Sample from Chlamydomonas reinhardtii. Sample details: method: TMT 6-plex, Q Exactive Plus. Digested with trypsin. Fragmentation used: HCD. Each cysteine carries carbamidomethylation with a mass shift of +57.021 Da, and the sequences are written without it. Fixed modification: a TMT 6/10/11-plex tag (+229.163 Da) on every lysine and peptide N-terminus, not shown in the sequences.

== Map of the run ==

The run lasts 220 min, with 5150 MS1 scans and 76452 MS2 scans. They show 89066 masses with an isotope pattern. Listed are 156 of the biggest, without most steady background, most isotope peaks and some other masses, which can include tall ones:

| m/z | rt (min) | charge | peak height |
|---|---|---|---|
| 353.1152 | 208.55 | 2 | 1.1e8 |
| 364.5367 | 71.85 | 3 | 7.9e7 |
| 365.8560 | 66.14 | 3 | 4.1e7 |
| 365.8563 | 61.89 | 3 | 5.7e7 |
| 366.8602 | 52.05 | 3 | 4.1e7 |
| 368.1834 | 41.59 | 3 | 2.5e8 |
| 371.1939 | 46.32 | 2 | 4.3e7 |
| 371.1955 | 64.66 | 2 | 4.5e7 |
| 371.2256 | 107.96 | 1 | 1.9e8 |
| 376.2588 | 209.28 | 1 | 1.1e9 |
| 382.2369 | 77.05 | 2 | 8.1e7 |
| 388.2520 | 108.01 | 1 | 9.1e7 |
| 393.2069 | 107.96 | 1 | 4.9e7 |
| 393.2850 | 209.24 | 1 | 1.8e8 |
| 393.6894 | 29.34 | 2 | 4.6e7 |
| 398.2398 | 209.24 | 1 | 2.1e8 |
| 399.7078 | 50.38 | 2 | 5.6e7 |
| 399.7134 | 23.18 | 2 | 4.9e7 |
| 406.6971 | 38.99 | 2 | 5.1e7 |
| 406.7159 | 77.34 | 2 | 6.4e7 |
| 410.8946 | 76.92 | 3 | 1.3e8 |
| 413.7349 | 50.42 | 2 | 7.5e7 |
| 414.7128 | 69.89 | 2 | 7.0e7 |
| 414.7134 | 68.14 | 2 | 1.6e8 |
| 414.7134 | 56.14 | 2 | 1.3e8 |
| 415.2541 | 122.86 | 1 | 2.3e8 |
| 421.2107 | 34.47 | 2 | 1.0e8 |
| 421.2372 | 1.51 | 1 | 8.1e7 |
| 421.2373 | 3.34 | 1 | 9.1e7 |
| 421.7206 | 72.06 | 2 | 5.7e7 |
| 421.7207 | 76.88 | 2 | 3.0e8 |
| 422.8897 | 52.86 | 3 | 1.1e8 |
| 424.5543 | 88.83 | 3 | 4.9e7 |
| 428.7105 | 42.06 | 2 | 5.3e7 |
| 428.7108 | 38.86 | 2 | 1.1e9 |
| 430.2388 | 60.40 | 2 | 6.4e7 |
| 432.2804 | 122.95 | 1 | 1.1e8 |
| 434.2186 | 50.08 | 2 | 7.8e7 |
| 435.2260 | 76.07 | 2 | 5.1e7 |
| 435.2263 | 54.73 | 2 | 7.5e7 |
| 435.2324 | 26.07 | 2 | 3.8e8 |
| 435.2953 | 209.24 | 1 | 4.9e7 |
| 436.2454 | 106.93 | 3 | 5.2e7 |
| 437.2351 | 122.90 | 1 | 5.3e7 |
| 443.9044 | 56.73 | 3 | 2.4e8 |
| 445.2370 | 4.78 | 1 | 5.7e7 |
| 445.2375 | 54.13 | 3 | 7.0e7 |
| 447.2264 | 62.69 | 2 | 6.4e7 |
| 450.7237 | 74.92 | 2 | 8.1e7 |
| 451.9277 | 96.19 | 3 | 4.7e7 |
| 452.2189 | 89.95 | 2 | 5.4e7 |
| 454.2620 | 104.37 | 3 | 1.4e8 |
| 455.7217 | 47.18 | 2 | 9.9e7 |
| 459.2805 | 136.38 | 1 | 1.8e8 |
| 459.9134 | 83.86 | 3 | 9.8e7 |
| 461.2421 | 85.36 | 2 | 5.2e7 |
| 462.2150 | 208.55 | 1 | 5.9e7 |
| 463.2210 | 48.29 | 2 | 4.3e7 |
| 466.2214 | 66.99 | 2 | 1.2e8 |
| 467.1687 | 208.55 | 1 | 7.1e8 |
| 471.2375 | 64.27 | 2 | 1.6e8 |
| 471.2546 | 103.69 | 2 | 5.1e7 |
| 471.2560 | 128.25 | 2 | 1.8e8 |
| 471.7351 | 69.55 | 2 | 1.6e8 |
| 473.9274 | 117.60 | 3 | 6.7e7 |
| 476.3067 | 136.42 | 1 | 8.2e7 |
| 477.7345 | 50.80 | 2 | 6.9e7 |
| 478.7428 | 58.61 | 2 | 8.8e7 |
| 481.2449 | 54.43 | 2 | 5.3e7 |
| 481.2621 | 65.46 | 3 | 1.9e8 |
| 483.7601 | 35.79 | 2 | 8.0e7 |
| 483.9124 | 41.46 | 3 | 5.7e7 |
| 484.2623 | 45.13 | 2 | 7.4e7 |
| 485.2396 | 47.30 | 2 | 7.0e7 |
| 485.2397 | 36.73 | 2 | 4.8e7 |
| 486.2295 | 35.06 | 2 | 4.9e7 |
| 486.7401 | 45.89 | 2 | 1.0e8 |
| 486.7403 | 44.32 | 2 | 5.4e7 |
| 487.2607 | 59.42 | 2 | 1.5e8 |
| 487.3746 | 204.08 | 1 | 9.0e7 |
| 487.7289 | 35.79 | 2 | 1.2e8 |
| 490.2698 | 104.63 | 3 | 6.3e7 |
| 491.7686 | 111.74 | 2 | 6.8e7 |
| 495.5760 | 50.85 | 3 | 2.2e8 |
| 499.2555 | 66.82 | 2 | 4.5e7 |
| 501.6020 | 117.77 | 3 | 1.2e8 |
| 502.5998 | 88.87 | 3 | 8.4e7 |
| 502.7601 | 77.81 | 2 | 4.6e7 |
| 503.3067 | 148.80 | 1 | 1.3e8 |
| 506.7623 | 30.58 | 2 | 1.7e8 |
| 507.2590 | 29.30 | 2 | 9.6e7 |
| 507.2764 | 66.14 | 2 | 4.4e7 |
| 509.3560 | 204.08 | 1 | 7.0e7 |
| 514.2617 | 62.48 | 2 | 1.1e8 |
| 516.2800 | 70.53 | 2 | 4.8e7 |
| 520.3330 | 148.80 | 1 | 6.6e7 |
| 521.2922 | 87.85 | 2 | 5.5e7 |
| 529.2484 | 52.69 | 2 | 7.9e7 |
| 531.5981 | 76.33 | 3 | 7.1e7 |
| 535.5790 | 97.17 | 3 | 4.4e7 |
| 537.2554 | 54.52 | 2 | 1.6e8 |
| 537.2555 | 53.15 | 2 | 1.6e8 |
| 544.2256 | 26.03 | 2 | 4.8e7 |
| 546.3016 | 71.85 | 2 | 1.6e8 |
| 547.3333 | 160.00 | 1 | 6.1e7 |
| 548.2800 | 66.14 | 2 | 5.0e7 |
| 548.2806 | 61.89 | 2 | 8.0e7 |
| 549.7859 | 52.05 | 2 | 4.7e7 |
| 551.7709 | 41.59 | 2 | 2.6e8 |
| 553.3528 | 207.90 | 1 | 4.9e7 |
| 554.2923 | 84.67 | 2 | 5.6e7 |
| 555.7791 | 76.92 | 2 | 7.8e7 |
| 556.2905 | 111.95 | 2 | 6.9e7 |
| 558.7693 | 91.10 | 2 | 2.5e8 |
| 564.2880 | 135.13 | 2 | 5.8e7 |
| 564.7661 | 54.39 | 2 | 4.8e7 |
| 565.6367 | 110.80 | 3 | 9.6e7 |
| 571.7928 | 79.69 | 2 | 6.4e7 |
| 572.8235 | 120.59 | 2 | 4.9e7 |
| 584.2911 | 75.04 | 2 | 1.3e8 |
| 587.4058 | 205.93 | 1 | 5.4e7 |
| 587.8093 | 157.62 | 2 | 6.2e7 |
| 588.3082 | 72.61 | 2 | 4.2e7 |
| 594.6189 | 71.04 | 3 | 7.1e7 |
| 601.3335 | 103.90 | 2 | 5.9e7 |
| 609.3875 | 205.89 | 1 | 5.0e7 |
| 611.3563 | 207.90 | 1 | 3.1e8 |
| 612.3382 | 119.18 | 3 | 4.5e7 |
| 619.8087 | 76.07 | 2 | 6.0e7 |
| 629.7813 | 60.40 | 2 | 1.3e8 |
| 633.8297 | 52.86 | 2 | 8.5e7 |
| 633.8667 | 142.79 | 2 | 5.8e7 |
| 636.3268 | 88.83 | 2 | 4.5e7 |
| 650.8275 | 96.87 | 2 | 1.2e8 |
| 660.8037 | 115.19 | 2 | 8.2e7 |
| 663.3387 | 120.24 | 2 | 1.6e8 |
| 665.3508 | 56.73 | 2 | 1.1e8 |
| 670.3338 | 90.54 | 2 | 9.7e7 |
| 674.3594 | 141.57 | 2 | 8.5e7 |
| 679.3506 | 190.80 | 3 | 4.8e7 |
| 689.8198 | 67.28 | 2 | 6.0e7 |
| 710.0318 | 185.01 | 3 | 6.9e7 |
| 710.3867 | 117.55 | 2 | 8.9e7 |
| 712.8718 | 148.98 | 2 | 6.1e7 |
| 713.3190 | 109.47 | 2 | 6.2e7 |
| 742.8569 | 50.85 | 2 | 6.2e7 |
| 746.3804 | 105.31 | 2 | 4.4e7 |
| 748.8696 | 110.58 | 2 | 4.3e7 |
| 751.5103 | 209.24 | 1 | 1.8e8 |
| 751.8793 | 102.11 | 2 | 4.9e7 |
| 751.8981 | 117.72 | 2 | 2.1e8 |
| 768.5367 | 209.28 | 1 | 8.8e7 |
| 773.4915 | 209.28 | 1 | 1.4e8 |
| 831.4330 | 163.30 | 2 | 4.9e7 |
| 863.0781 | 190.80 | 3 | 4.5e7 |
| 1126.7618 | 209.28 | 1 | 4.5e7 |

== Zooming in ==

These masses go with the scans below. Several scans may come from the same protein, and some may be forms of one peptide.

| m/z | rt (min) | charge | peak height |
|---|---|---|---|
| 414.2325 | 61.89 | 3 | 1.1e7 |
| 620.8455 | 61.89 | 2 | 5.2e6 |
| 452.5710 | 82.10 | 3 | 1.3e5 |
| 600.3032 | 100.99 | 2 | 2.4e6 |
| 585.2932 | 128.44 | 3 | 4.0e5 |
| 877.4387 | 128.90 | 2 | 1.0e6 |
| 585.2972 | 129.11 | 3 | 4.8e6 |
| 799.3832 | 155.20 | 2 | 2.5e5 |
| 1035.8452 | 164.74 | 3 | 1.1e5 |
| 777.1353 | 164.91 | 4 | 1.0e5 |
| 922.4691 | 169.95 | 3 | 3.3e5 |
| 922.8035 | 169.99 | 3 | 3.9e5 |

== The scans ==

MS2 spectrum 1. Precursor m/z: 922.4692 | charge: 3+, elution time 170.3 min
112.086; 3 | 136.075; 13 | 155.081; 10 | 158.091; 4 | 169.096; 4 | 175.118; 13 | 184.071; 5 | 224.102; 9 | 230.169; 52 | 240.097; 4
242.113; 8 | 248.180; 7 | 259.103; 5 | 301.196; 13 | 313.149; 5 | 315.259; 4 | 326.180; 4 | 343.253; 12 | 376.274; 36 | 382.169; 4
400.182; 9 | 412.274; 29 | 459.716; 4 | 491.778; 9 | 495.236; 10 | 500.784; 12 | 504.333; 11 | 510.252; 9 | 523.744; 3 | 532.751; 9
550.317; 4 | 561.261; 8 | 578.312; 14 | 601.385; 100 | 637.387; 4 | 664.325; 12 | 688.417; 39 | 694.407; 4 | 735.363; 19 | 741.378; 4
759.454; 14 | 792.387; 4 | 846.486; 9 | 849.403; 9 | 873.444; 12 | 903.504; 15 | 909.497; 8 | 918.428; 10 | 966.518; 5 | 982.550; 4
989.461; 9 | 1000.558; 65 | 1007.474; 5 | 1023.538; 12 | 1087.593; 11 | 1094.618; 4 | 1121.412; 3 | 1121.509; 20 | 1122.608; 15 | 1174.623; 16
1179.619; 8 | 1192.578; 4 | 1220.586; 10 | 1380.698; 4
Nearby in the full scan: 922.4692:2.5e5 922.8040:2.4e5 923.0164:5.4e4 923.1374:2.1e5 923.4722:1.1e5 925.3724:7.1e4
Interpreted peaks:
376.274,y1 +K
504.333,y2 +Q
601.385,y3 +P
301.196,y3^2
688.417,y4 +S
759.454,y5 +A
846.486,y6 +S
903.504,y7 +G
1000.558,y8 +P
500.784,y8^2
1087.593,y9 +S
1174.623,y10 +S
343.253,b1 +I
510.252,b2 +S[Phospho]
664.325,b4 +PG
735.363,b5 +A
792.387,b6 +G
849.403,b7 +G
1007.474,b9 +SA
1121.509,b11 +GG
1220.586,b12 +V
982.550,y8-H2O
491.778,y8-H2O^2
412.274,b2-H3PO4
637.387,b5-H3PO4
694.407,b6-H3PO4
918.428,b8-H2O
909.497,b9-H3PO4
989.461,b9-H2O
966.518,b10-H3PO4
1023.538,b11-H3PO4
1122.608,b12-H3PO4
1179.619,b13-H3PO4
1380.698,b16-H3PO4
315.259,a1
155.081,internal PG
224.102,internal SPG-H2O
242.113,internal SPG
259.103,internal GSGG
313.149,internal SPQ
400.182,internal PGSAS
230.169,intact tag
Best candidate: IS[Phospho]PGAGGSAGGVGSGGLSSPGSASPQK, confident
Protein: EF-hand domain-containing protein (CHLRE_09g399215v5, A0A2K3DEV8)

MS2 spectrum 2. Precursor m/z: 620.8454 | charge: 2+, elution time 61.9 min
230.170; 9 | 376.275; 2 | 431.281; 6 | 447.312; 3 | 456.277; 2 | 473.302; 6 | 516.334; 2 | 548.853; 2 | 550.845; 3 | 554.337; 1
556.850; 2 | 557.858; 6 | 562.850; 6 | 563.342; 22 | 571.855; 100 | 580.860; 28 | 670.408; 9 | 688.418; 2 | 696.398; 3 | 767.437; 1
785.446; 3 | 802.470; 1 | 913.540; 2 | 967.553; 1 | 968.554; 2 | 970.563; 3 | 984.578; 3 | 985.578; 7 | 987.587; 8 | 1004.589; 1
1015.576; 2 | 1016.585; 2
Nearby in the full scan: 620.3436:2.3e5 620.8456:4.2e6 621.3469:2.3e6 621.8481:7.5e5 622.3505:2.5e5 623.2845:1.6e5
Interpreted peaks:
376.275,y1 +K
447.312,y2 +A
473.302,b2 +SR
516.334,y3-H3PO4
670.408,y5-H3PO4
456.277,b2-NH3
696.398,b5-H3PO4
767.437,b6-H3PO4
571.855,p-H3PO4^2
230.170,intact tag
Best candidate: SRPGS[Phospho]AK, confident
Protein: EF-hand domain-containing protein (CHLRE_09g399215v5, A0A2K3DEV8)

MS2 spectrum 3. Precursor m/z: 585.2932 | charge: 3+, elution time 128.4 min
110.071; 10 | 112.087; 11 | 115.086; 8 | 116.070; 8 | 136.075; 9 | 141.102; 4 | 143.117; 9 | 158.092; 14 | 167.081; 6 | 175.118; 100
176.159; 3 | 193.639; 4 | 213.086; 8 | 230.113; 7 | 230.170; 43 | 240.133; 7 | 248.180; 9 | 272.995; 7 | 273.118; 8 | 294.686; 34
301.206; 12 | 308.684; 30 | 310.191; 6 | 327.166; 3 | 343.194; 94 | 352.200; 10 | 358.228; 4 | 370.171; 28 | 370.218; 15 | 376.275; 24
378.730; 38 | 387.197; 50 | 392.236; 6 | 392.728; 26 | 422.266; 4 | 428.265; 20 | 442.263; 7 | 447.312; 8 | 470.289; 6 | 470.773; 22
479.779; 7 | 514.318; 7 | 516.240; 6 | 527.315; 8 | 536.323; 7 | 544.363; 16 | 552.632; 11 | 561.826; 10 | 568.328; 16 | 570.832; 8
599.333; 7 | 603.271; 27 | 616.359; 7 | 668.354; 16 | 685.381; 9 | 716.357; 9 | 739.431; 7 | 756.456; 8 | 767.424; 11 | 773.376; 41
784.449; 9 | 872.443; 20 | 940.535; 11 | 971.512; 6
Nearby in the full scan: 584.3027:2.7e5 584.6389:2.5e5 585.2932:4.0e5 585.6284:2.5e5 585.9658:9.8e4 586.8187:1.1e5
Interpreted peaks:
175.118,y1 +R
387.197,y3 +PD
516.240,y4 +E
603.271,y5 +S
716.357,y6 +L
773.376,y7 +G
872.443,y8 +V
971.512,y9 +V
193.639,b1^2 +R
616.359,b3 +TE
308.684,b3^2
158.092,y1-NH3
273.118,y2-NH3
370.171,y3-NH3
470.289,b2-NH3
599.333,b3-NH3
685.381,b4-H3PO4
343.194,b4-H3PO4^2
784.449,b5-H3PO4
392.728,b5-H3PO4^2
442.263,b6-H3PO4^2
940.535,b7-H3PO4
470.773,b7-H3PO4^2
527.315,b8-H3PO4^2
570.832,b9-H3PO4^2
552.632,p-H3PO4^3
213.086,internal PD
112.087,imm. R-NH3
230.170,intact tag
Best candidate: RTES[Phospho]VVGLSEPDR, confident
Protein: EF-hand domain-containing protein (CHLRE_09g399215v5, A0A2K3DEV8)

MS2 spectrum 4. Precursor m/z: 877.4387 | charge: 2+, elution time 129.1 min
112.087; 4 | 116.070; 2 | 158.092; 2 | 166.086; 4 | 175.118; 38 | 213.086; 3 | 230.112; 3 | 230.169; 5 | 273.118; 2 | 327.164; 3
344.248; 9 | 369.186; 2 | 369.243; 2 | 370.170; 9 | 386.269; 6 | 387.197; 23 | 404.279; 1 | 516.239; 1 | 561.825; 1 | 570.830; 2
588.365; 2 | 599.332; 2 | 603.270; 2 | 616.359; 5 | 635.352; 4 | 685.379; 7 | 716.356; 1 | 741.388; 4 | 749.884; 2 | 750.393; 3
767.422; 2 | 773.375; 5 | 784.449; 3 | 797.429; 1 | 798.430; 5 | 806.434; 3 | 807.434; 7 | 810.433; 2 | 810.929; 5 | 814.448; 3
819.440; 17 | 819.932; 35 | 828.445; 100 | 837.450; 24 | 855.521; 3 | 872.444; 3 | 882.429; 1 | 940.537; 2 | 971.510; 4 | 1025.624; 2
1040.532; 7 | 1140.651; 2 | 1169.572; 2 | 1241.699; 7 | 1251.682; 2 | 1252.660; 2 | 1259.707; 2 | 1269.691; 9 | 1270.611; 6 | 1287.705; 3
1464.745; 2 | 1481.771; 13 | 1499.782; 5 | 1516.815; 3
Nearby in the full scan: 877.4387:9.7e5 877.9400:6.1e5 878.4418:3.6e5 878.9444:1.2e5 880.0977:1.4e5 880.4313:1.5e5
Same neutral mass as scan 3, in a different charge state. The peaks in common include that scan's y1, y3, y4, y5, y6, y7, y8 and y9.
Interpreted peaks:
175.118,y1 +R
387.197,y3 +PD
516.239,y4 +E
603.270,y5 +S
716.356,y6 +L
773.375,y7 +G
872.444,y8 +V
971.510,y9 +V
386.269,b1 +R
616.359,b3 +TE
882.429,b5 +S[Phospho]V
158.092,y1-NH3
273.118,y2-NH3
369.186,y3-H2O
370.170,y3-NH3
1040.532,y10-H3PO4
1169.572,y11-H3PO4
1270.611,y12-H3PO4
599.332,b3-NH3
685.379,b4-H3PO4
784.449,b5-H3PO4
940.537,b7-H3PO4
1140.651,b9-H3PO4
570.830,b9-H3PO4^2
1269.691,b10-H3PO4
635.352,b10-H3PO4^2
1481.771,b12-H3PO4
741.388,b12-H3PO4^2
588.365,a3
828.445,p-H3PO4^2
213.086,internal PD
112.087,imm. R-NH3
230.169,intact tag
Best candidate: RTES[Phospho]VVGLSEPDR, confident
Protein: EF-hand domain-containing protein (CHLRE_09g399215v5, A0A2K3DEV8)

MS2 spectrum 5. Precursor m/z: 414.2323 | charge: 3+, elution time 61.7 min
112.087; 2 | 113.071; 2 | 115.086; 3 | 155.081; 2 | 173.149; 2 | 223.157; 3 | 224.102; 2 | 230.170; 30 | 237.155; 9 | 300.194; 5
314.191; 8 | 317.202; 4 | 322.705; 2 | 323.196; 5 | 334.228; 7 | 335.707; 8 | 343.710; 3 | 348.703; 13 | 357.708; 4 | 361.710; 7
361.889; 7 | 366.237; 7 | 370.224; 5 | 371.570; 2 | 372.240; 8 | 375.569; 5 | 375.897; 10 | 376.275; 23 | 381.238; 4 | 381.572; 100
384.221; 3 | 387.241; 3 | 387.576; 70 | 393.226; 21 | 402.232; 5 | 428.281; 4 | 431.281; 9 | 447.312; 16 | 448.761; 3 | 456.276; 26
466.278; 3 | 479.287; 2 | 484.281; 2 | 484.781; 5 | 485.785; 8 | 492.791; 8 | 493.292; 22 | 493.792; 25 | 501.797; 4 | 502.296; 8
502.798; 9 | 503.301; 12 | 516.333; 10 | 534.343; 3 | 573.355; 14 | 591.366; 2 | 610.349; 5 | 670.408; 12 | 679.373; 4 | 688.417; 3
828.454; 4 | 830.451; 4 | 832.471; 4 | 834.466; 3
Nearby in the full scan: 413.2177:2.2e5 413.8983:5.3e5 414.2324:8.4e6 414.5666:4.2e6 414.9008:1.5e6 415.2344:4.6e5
Interpreted peaks:
376.275,y1 +K
447.312,y2 +A
317.202,b1 +S
237.155,b2^2 +R
314.191,b4^2 +PG
516.333,y3-H3PO4
573.355,y4-H3PO4
670.408,y5-H3PO4
335.707,y5-H3PO4^2
456.276,b2-NH3
610.349,b4-NH3
348.703,b5-H3PO4^2
384.221,b6-H3PO4^2
381.572,p-H3PO4^3
155.081,internal PG
112.087,imm. R-NH3
230.170,intact tag
Best candidate: SRPGS[Phospho]AK, confident
Protein: EF-hand domain-containing protein (CHLRE_09g399215v5, A0A2K3DEV8)

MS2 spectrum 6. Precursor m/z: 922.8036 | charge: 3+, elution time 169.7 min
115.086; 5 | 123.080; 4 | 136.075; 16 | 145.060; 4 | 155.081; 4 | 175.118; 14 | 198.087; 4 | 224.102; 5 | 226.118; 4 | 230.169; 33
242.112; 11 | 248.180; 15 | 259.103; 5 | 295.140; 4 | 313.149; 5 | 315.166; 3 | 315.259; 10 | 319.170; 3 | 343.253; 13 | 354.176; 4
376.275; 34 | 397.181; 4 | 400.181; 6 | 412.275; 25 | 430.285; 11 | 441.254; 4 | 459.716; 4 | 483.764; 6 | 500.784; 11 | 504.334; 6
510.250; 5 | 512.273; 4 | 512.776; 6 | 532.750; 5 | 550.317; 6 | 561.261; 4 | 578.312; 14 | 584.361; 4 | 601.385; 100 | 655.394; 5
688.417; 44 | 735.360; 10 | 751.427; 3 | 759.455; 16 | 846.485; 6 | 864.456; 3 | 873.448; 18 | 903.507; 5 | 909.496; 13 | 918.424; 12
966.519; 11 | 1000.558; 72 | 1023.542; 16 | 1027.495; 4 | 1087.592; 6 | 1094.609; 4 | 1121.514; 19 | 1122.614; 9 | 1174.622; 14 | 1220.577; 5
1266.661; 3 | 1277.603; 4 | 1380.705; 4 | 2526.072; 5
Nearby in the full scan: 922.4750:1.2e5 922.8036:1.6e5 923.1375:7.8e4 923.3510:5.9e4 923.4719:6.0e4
Interpreted peaks:
376.275,y1 +K
504.334,y2 +Q
601.385,y3 +P
688.417,y4 +S
759.455,y5 +A
846.485,y6 +S
903.507,y7 +G
1000.558,y8 +P
500.784,y8^2
1087.592,y9 +S
1174.622,y10 +S
343.253,b1 +I
510.250,b2 +S[Phospho]
735.360,b5 +PGA
1121.514,b11
1220.577,b12 +V
1277.603,b13 +G
584.361,y3-NH3
412.275,b2-H3PO4
751.427,b7-H3PO4
918.424,b8-H2O
909.496,b9-H3PO4
966.519,b10-H3PO4
1023.542,b11-H3PO4
1122.614,b12-H3PO4
1266.661,b14-H3PO4
1380.705,b16-H3PO4
315.259,a1
145.060,internal GS
155.081,internal PG
224.102,internal SPG-H2O
226.118,internal PQ
242.112,internal SPG
259.103,internal GSGG
295.140,internal SPQ-H2O
313.149,internal SPQ
315.166,internal SGGL
400.181,internal PGSAS
230.169,intact tag
Best candidate: IS[Phospho]PGAGGSAGGVGSGGLSSPGSASPQK with an M+1 precursor, fairly confident; or ISPGAGGS[Phospho]AGGVGSGGLSSPGSASPQK with an M+1 precursor, doubtful
The fragments leave the site open.
Protein: EF-hand domain-containing protein (CHLRE_09g399215v5, A0A2K3DEV8)

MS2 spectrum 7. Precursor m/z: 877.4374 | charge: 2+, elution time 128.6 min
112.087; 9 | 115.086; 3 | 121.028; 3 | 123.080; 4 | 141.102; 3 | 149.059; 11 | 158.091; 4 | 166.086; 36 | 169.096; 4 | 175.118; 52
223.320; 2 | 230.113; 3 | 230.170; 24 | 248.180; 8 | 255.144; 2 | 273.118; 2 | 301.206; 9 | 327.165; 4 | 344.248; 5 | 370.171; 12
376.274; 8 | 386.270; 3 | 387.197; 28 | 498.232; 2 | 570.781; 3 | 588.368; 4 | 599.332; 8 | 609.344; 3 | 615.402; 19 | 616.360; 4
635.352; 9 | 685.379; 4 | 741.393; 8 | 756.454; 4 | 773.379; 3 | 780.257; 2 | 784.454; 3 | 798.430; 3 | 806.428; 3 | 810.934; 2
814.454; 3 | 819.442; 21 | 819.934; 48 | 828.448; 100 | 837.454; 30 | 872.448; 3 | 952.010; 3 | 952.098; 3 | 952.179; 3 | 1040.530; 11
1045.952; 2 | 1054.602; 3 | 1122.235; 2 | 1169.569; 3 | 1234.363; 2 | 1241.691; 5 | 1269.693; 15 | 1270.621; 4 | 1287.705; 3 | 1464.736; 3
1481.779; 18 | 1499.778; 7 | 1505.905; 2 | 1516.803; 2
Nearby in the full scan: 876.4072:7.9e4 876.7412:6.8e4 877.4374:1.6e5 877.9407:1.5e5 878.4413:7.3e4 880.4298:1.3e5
Same neutral mass as scan 3, in a different charge state and at about the same time. Recurring here: scan 3's b3, y1, y3, y7 and y8.
Interpreted peaks:
175.118,y1 +R
387.197,y3 +PD
773.379,y7
872.448,y8 +V
386.270,b1 +R
616.360,b3 +TE
1464.736,b11
158.091,y1-NH3
273.118,y2-NH3
370.171,y3-NH3
498.232,y4-H2O
1040.530,y10-H3PO4
1169.569,y11-H3PO4
1270.621,y12-H3PO4
599.332,b3-NH3
685.379,b4-H3PO4
784.454,b5-H3PO4
1269.693,b10-H3PO4
635.352,b10-H3PO4^2
1481.779,b12-H3PO4
741.393,b12-H3PO4^2
588.368,a3
828.448,p-H3PO4^2
112.087,imm. R-NH3
230.170,intact tag
Best candidate: RTES[Phospho]VVGLSEPDR, confident
Protein: EF-hand domain-containing protein (CHLRE_09g399215v5, A0A2K3DEV8)

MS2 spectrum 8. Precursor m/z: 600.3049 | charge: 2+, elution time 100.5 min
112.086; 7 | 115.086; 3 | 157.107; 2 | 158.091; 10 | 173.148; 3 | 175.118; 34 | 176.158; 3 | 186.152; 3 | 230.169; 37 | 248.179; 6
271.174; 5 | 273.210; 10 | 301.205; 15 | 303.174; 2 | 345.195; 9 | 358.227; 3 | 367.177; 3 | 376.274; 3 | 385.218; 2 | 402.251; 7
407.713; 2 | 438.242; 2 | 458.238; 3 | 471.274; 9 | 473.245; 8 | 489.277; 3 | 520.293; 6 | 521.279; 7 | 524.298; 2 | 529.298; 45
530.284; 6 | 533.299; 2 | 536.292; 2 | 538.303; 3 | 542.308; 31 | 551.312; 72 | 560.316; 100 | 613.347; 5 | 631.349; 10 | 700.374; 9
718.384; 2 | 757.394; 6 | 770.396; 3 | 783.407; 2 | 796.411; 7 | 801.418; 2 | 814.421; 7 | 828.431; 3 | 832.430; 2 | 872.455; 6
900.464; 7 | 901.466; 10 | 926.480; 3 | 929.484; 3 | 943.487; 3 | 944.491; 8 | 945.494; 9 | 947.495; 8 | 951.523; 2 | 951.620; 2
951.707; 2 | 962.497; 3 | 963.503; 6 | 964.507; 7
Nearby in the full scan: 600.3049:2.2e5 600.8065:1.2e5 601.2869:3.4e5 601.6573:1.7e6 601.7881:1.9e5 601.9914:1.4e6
Interpreted peaks:
175.118,y1 +R
402.251,y3 +NL
489.277,y4 +S
560.316,y5 +A
631.349,y6 +A
718.384,y7 +S
301.205,b1 +A
157.107,y1-H2O
158.091,y1-NH3
271.174,y2-NH3
385.218,y3-NH3
801.418,y8-H3PO4
471.274,b3-H3PO4
542.308,b4-H3PO4
613.347,b5-H3PO4
700.374,b6-H3PO4
814.421,b7-H3PO4
273.210,a1
551.312,p-H3PO4^2
112.086,imm. R-NH3
230.169,intact tag
Best candidate: AT[Phospho]SAASNLR, tentative; or ATS[Phospho]AASNLR, tentative
The fragments leave the site open.
Protein: EF-hand domain-containing protein (CHLRE_09g399215v5, A0A2K3DEV8)

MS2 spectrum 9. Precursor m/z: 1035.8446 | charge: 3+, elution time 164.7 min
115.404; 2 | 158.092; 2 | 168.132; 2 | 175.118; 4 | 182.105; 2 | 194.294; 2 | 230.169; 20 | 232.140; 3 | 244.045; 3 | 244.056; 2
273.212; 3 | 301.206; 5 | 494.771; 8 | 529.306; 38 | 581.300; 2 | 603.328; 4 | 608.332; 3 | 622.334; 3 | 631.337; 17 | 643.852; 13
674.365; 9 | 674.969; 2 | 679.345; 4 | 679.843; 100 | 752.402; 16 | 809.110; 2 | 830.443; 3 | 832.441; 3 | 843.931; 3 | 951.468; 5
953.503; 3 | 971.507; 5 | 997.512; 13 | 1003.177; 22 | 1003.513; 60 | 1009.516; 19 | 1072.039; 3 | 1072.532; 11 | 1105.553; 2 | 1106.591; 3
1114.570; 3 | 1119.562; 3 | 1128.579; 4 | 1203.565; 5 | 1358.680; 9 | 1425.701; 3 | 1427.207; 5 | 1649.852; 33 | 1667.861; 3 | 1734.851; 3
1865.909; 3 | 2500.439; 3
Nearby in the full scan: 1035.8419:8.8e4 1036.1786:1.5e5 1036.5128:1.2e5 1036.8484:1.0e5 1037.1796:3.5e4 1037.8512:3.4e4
Interpreted peaks:
175.118,y1 +R
232.140,y2 +G
529.306,y5 +PSL
301.206,b1 +A
603.328,b5
674.365,b6 +A
494.771,b9^2 +ASR
622.334,b12^2 +PGT
1358.680,b13 +N[Deamidated]
679.843,b13^2
158.092,y1-NH3
752.402,y8-H2O
1106.591,y12-H2O
1649.852,y19-H3PO4
971.507,b9-NH3
1119.562,b24-H3PO4^2
273.212,a1
1003.177,p-H3PO4^3
230.169,intact tag
1003.513,p-H3PO4^3+i
Best candidate: AGSSAAASRPGTN[Deamidated]GS[Phospho]LAASGPSGLPGSPSLGR, fairly confident
Protein: EF-hand domain-containing protein (CHLRE_09g399215v5, A0A2K3DEV8)

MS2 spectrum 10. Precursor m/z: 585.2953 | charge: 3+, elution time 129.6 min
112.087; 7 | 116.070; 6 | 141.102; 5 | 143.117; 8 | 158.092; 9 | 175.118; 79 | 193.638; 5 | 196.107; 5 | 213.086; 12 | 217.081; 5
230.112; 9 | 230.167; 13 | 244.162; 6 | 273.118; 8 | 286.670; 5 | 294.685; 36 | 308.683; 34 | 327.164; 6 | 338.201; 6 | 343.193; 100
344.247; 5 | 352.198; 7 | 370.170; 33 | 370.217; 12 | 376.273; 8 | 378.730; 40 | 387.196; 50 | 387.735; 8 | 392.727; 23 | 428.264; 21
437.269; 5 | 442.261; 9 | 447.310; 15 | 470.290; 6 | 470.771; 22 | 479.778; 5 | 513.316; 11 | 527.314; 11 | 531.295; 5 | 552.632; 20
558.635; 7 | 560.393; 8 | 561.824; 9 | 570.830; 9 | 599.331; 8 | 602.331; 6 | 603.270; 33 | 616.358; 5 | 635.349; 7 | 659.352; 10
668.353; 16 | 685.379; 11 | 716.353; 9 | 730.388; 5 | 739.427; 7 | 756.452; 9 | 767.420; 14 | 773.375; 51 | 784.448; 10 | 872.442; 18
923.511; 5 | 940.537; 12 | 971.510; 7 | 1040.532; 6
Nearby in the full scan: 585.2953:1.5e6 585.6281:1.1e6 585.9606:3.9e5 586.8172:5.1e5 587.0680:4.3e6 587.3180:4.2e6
Same neutral mass as scan 4, in a different charge state and at about the same time. Recurring here: scan 4's b3, y1, y3, y5, y6, y7, y8 and y9.
Interpreted peaks:
175.118,y1 +R
387.196,y3 +PD
603.270,y5 +SE
716.353,y6 +L
773.375,y7 +G
872.442,y8 +V
971.510,y9 +V
193.638,b1^2 +R
244.162,b2^2 +T
616.358,b3 +E
308.683,b3^2
158.092,y1-NH3
273.118,y2-NH3
370.170,y3-NH3
1040.532,y10-H3PO4
470.290,b2-NH3
599.331,b3-NH3
685.379,b4-H3PO4
343.193,b4-H3PO4^2
784.448,b5-H3PO4
392.727,b5-H3PO4^2
442.261,b6-H3PO4^2
940.537,b7-H3PO4
470.771,b7-H3PO4^2
527.314,b8-H3PO4^2
570.830,b9-H3PO4^2
635.349,b10-H3PO4^2
552.632,p-H3PO4^3
213.086,internal PD
217.081,internal SE
112.087,imm. R-NH3
230.167,intact tag
Best candidate: RTES[Phospho]VVGLSEPDR, confident
Protein: EF-hand domain-containing protein (CHLRE_09g399215v5, A0A2K3DEV8)

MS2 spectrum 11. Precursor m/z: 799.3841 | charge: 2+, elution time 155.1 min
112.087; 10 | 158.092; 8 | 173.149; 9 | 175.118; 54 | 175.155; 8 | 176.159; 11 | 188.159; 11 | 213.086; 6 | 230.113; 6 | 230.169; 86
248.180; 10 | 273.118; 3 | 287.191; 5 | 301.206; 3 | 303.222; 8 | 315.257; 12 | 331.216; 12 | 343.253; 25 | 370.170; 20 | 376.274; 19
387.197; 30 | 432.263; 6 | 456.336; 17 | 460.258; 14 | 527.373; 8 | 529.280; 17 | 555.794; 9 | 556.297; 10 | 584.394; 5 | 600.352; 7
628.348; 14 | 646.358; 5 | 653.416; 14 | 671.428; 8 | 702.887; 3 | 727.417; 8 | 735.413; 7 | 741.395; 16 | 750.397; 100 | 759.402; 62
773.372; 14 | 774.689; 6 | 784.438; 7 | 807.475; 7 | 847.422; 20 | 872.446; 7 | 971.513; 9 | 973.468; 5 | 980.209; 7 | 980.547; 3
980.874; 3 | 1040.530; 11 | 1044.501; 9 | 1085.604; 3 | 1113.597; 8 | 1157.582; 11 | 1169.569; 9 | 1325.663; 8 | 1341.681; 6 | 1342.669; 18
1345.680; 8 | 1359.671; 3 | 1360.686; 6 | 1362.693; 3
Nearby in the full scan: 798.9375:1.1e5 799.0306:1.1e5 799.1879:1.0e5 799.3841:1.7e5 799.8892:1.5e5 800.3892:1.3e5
Compared with scan 3, this peptide measures about 156.10 Da lighter. The peaks in common include scan 3's y1, y3, y7, y8 and y9. Moved by the same mass: that scan's b3 to 460.258 (b2 here).
Interpreted peaks:
175.118,y1 +R
387.197,y3 +PD
773.372,y7
872.446,y8 +V
971.513,y9 +V
331.216,b1 +T
460.258,b2 +E
158.092,y1-NH3
273.118,y2-NH3
370.170,y3-NH3
1040.530,y10-H3PO4
1169.569,y11-H3PO4
529.280,b3-H3PO4
628.348,b4-H3PO4
727.417,b5-H3PO4
784.438,b6-H3PO4
1113.597,b9-H3PO4
1325.663,b11-H3PO4
303.222,a1
432.263,a2
750.397,p-H3PO4^2
213.086,internal PD
112.087,imm. R-NH3
230.169,intact tag
Best candidate: TES[Phospho]VVGLSEPDR, confident
Protein: EF-hand domain-containing protein (CHLRE_09g399215v5, A0A2K3DEV8)

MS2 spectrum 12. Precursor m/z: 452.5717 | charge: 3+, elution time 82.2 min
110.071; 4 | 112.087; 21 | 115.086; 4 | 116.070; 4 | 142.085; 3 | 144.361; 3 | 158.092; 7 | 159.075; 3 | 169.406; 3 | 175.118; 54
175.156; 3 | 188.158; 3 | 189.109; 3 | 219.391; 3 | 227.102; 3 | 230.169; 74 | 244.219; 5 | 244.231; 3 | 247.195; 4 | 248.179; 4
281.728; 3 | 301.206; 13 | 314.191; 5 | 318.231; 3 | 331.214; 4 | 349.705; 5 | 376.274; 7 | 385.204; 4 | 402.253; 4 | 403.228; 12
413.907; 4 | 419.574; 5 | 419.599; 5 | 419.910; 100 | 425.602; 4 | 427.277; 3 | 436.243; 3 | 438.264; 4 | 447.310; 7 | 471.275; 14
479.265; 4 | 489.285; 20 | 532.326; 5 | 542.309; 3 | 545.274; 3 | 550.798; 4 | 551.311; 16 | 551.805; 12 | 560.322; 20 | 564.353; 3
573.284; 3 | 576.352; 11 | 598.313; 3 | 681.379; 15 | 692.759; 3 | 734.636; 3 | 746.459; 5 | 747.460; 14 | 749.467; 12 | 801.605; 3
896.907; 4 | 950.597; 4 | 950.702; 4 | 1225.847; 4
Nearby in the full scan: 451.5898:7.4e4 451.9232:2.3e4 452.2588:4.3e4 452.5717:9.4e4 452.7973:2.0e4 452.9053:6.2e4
Interpreted peaks:
175.118,y1 +R
331.214,y2 +R
301.206,b1 +A
402.253,b2 +T
489.285,b3 +S
560.322,b4 +A
158.092,y1-NH3
314.191,y2-NH3
427.277,y3-NH3
349.705,y6-H3PO4^2
479.265,y9-H3PO4^2
471.275,b3-H2O
542.309,b4-H2O
532.326,a4
419.910,p-H3PO4^3
159.075,internal SA
112.087,imm. R-NH3
230.169,intact tag
Best candidate: ATSAAS[Phospho]NLRR, fairly confident
Protein: EF-hand domain-containing protein (CHLRE_09g399215v5, A0A2K3DEV8)

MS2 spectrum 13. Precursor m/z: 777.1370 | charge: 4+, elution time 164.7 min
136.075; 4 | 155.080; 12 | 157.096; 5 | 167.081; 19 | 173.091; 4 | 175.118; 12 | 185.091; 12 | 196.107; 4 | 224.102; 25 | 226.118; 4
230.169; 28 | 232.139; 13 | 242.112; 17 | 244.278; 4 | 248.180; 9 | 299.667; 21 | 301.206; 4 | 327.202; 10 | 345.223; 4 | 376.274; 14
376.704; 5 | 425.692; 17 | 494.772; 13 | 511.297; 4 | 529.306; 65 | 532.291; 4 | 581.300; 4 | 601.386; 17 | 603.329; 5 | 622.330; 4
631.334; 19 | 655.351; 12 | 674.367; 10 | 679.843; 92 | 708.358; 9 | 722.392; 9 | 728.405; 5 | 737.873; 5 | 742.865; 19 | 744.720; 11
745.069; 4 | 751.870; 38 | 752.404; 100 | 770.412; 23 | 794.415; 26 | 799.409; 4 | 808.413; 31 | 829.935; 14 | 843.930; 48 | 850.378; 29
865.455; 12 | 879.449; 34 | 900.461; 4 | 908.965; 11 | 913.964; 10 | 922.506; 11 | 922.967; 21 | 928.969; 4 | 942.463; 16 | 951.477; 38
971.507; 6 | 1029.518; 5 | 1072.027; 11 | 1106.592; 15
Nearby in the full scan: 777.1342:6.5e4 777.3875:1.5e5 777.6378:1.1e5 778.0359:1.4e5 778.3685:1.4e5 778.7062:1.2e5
Same neutral mass as scan 9, in a different charge state and at about the same time. A modification may sit on another residue here, which would move the fragments between the two sites. Shared peaks include scan 9's b5, b6, b9^2, b12^2, b13^2, y1, y2 and y5.
Interpreted peaks:
175.118,y1 +R
232.139,y2 +G
345.223,y3 +L
529.306,y5 +PS
850.378,y8 +PGS[Phospho]
425.692,y8^2
301.206,b1 +A
532.291,b4 +GSS
603.329,b5 +A
674.367,b6 +A
494.772,b9^2 +ASR
622.330,b12^2 +PGT
679.843,b13^2 +N[Deamidated]
708.358,b14^2 +G
751.870,b15^2 +S
808.413,b16^2 +L
843.930,b17^2 +A
879.449,b18^2 +A
922.967,b19^2 +S
951.477,b20^2 +G
1072.027,b23^2 +PSG
511.297,y5-H2O
299.667,y6-H3PO4^2
655.351,y7-H3PO4
752.404,y8-H3PO4
376.704,y8-H3PO4^2
922.506,y10-H3PO4
1106.592,y12-H3PO4
971.507,b9-NH3
742.865,b15-H2O^2
799.409,b16-H2O^2
913.964,b19-H2O^2
942.463,b20-H2O^2
155.080,internal PG
157.096,internal PS-CO
167.081,internal PS-H2O
185.091,internal PS
224.102,internal SGP-H2O
242.112,internal SGP
230.169,intact tag
Best candidate: AGSSAAASRPGTN[Deamidated]GSLAASGPSGLPGS[Phospho]PSLGR, fairly confident
Protein: EF-hand domain-containing protein (CHLRE_09g399215v5, A0A2K3DEV8)

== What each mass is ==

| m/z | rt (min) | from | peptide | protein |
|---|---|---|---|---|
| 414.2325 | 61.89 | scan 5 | SRPGS[Phospho]AK | EF-hand domain-containing protein (A0A2K3DEV8) |
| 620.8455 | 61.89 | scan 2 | SRPGS[Phospho]AK | EF-hand domain-containing protein (A0A2K3DEV8) |
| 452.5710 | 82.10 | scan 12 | ATSAAS[Phospho]NLRR | EF-hand domain-containing protein (A0A2K3DEV8) |
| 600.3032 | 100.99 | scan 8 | AT[Phospho]SAASNLR (site uncertain) | EF-hand domain-containing protein (A0A2K3DEV8) |
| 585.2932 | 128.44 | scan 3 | RTES[Phospho]VVGLSEPDR | EF-hand domain-containing protein (A0A2K3DEV8) |
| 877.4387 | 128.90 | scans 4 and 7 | RTES[Phospho]VVGLSEPDR | EF-hand domain-containing protein (A0A2K3DEV8) |
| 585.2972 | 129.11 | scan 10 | RTES[Phospho]VVGLSEPDR | EF-hand domain-containing protein (A0A2K3DEV8) |
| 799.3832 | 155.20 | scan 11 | TES[Phospho]VVGLSEPDR | EF-hand domain-containing protein (A0A2K3DEV8) |
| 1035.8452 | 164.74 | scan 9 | AGSSAAASRPGTN[Deamidated]GS[Phospho]LAASGPSGLPGSPSLGR | EF-hand domain-containing protein (A0A2K3DEV8) |
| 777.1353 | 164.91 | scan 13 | AGSSAAASRPGTN[Deamidated]GSLAASGPSGLPGS[Phospho]PSLGR | EF-hand domain-containing protein (A0A2K3DEV8) |
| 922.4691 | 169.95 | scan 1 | IS[Phospho]PGAGGSAGGVGSGGLSSPGSASPQK | EF-hand domain-containing protein (A0A2K3DEV8) |
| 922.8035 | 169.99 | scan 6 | IS[Phospho]PGAGGSAGGVGSGGLSSPGSASPQK with an M+1 precursor (site uncertain) | EF-hand domain-containing protein (A0A2K3DEV8) |

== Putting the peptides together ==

- Scans 1, 2, 3, 4, 5, 6, 7, 8, 9, 10, 11, 12 and 13: 7 peptides of EF-hand domain-containing protein (CHLRE_09g399215v5, A0A2K3DEV8). These scans cover residues 946-967, 1093-1099, 1126-1157 and 1270-1296 of its 1356 residues.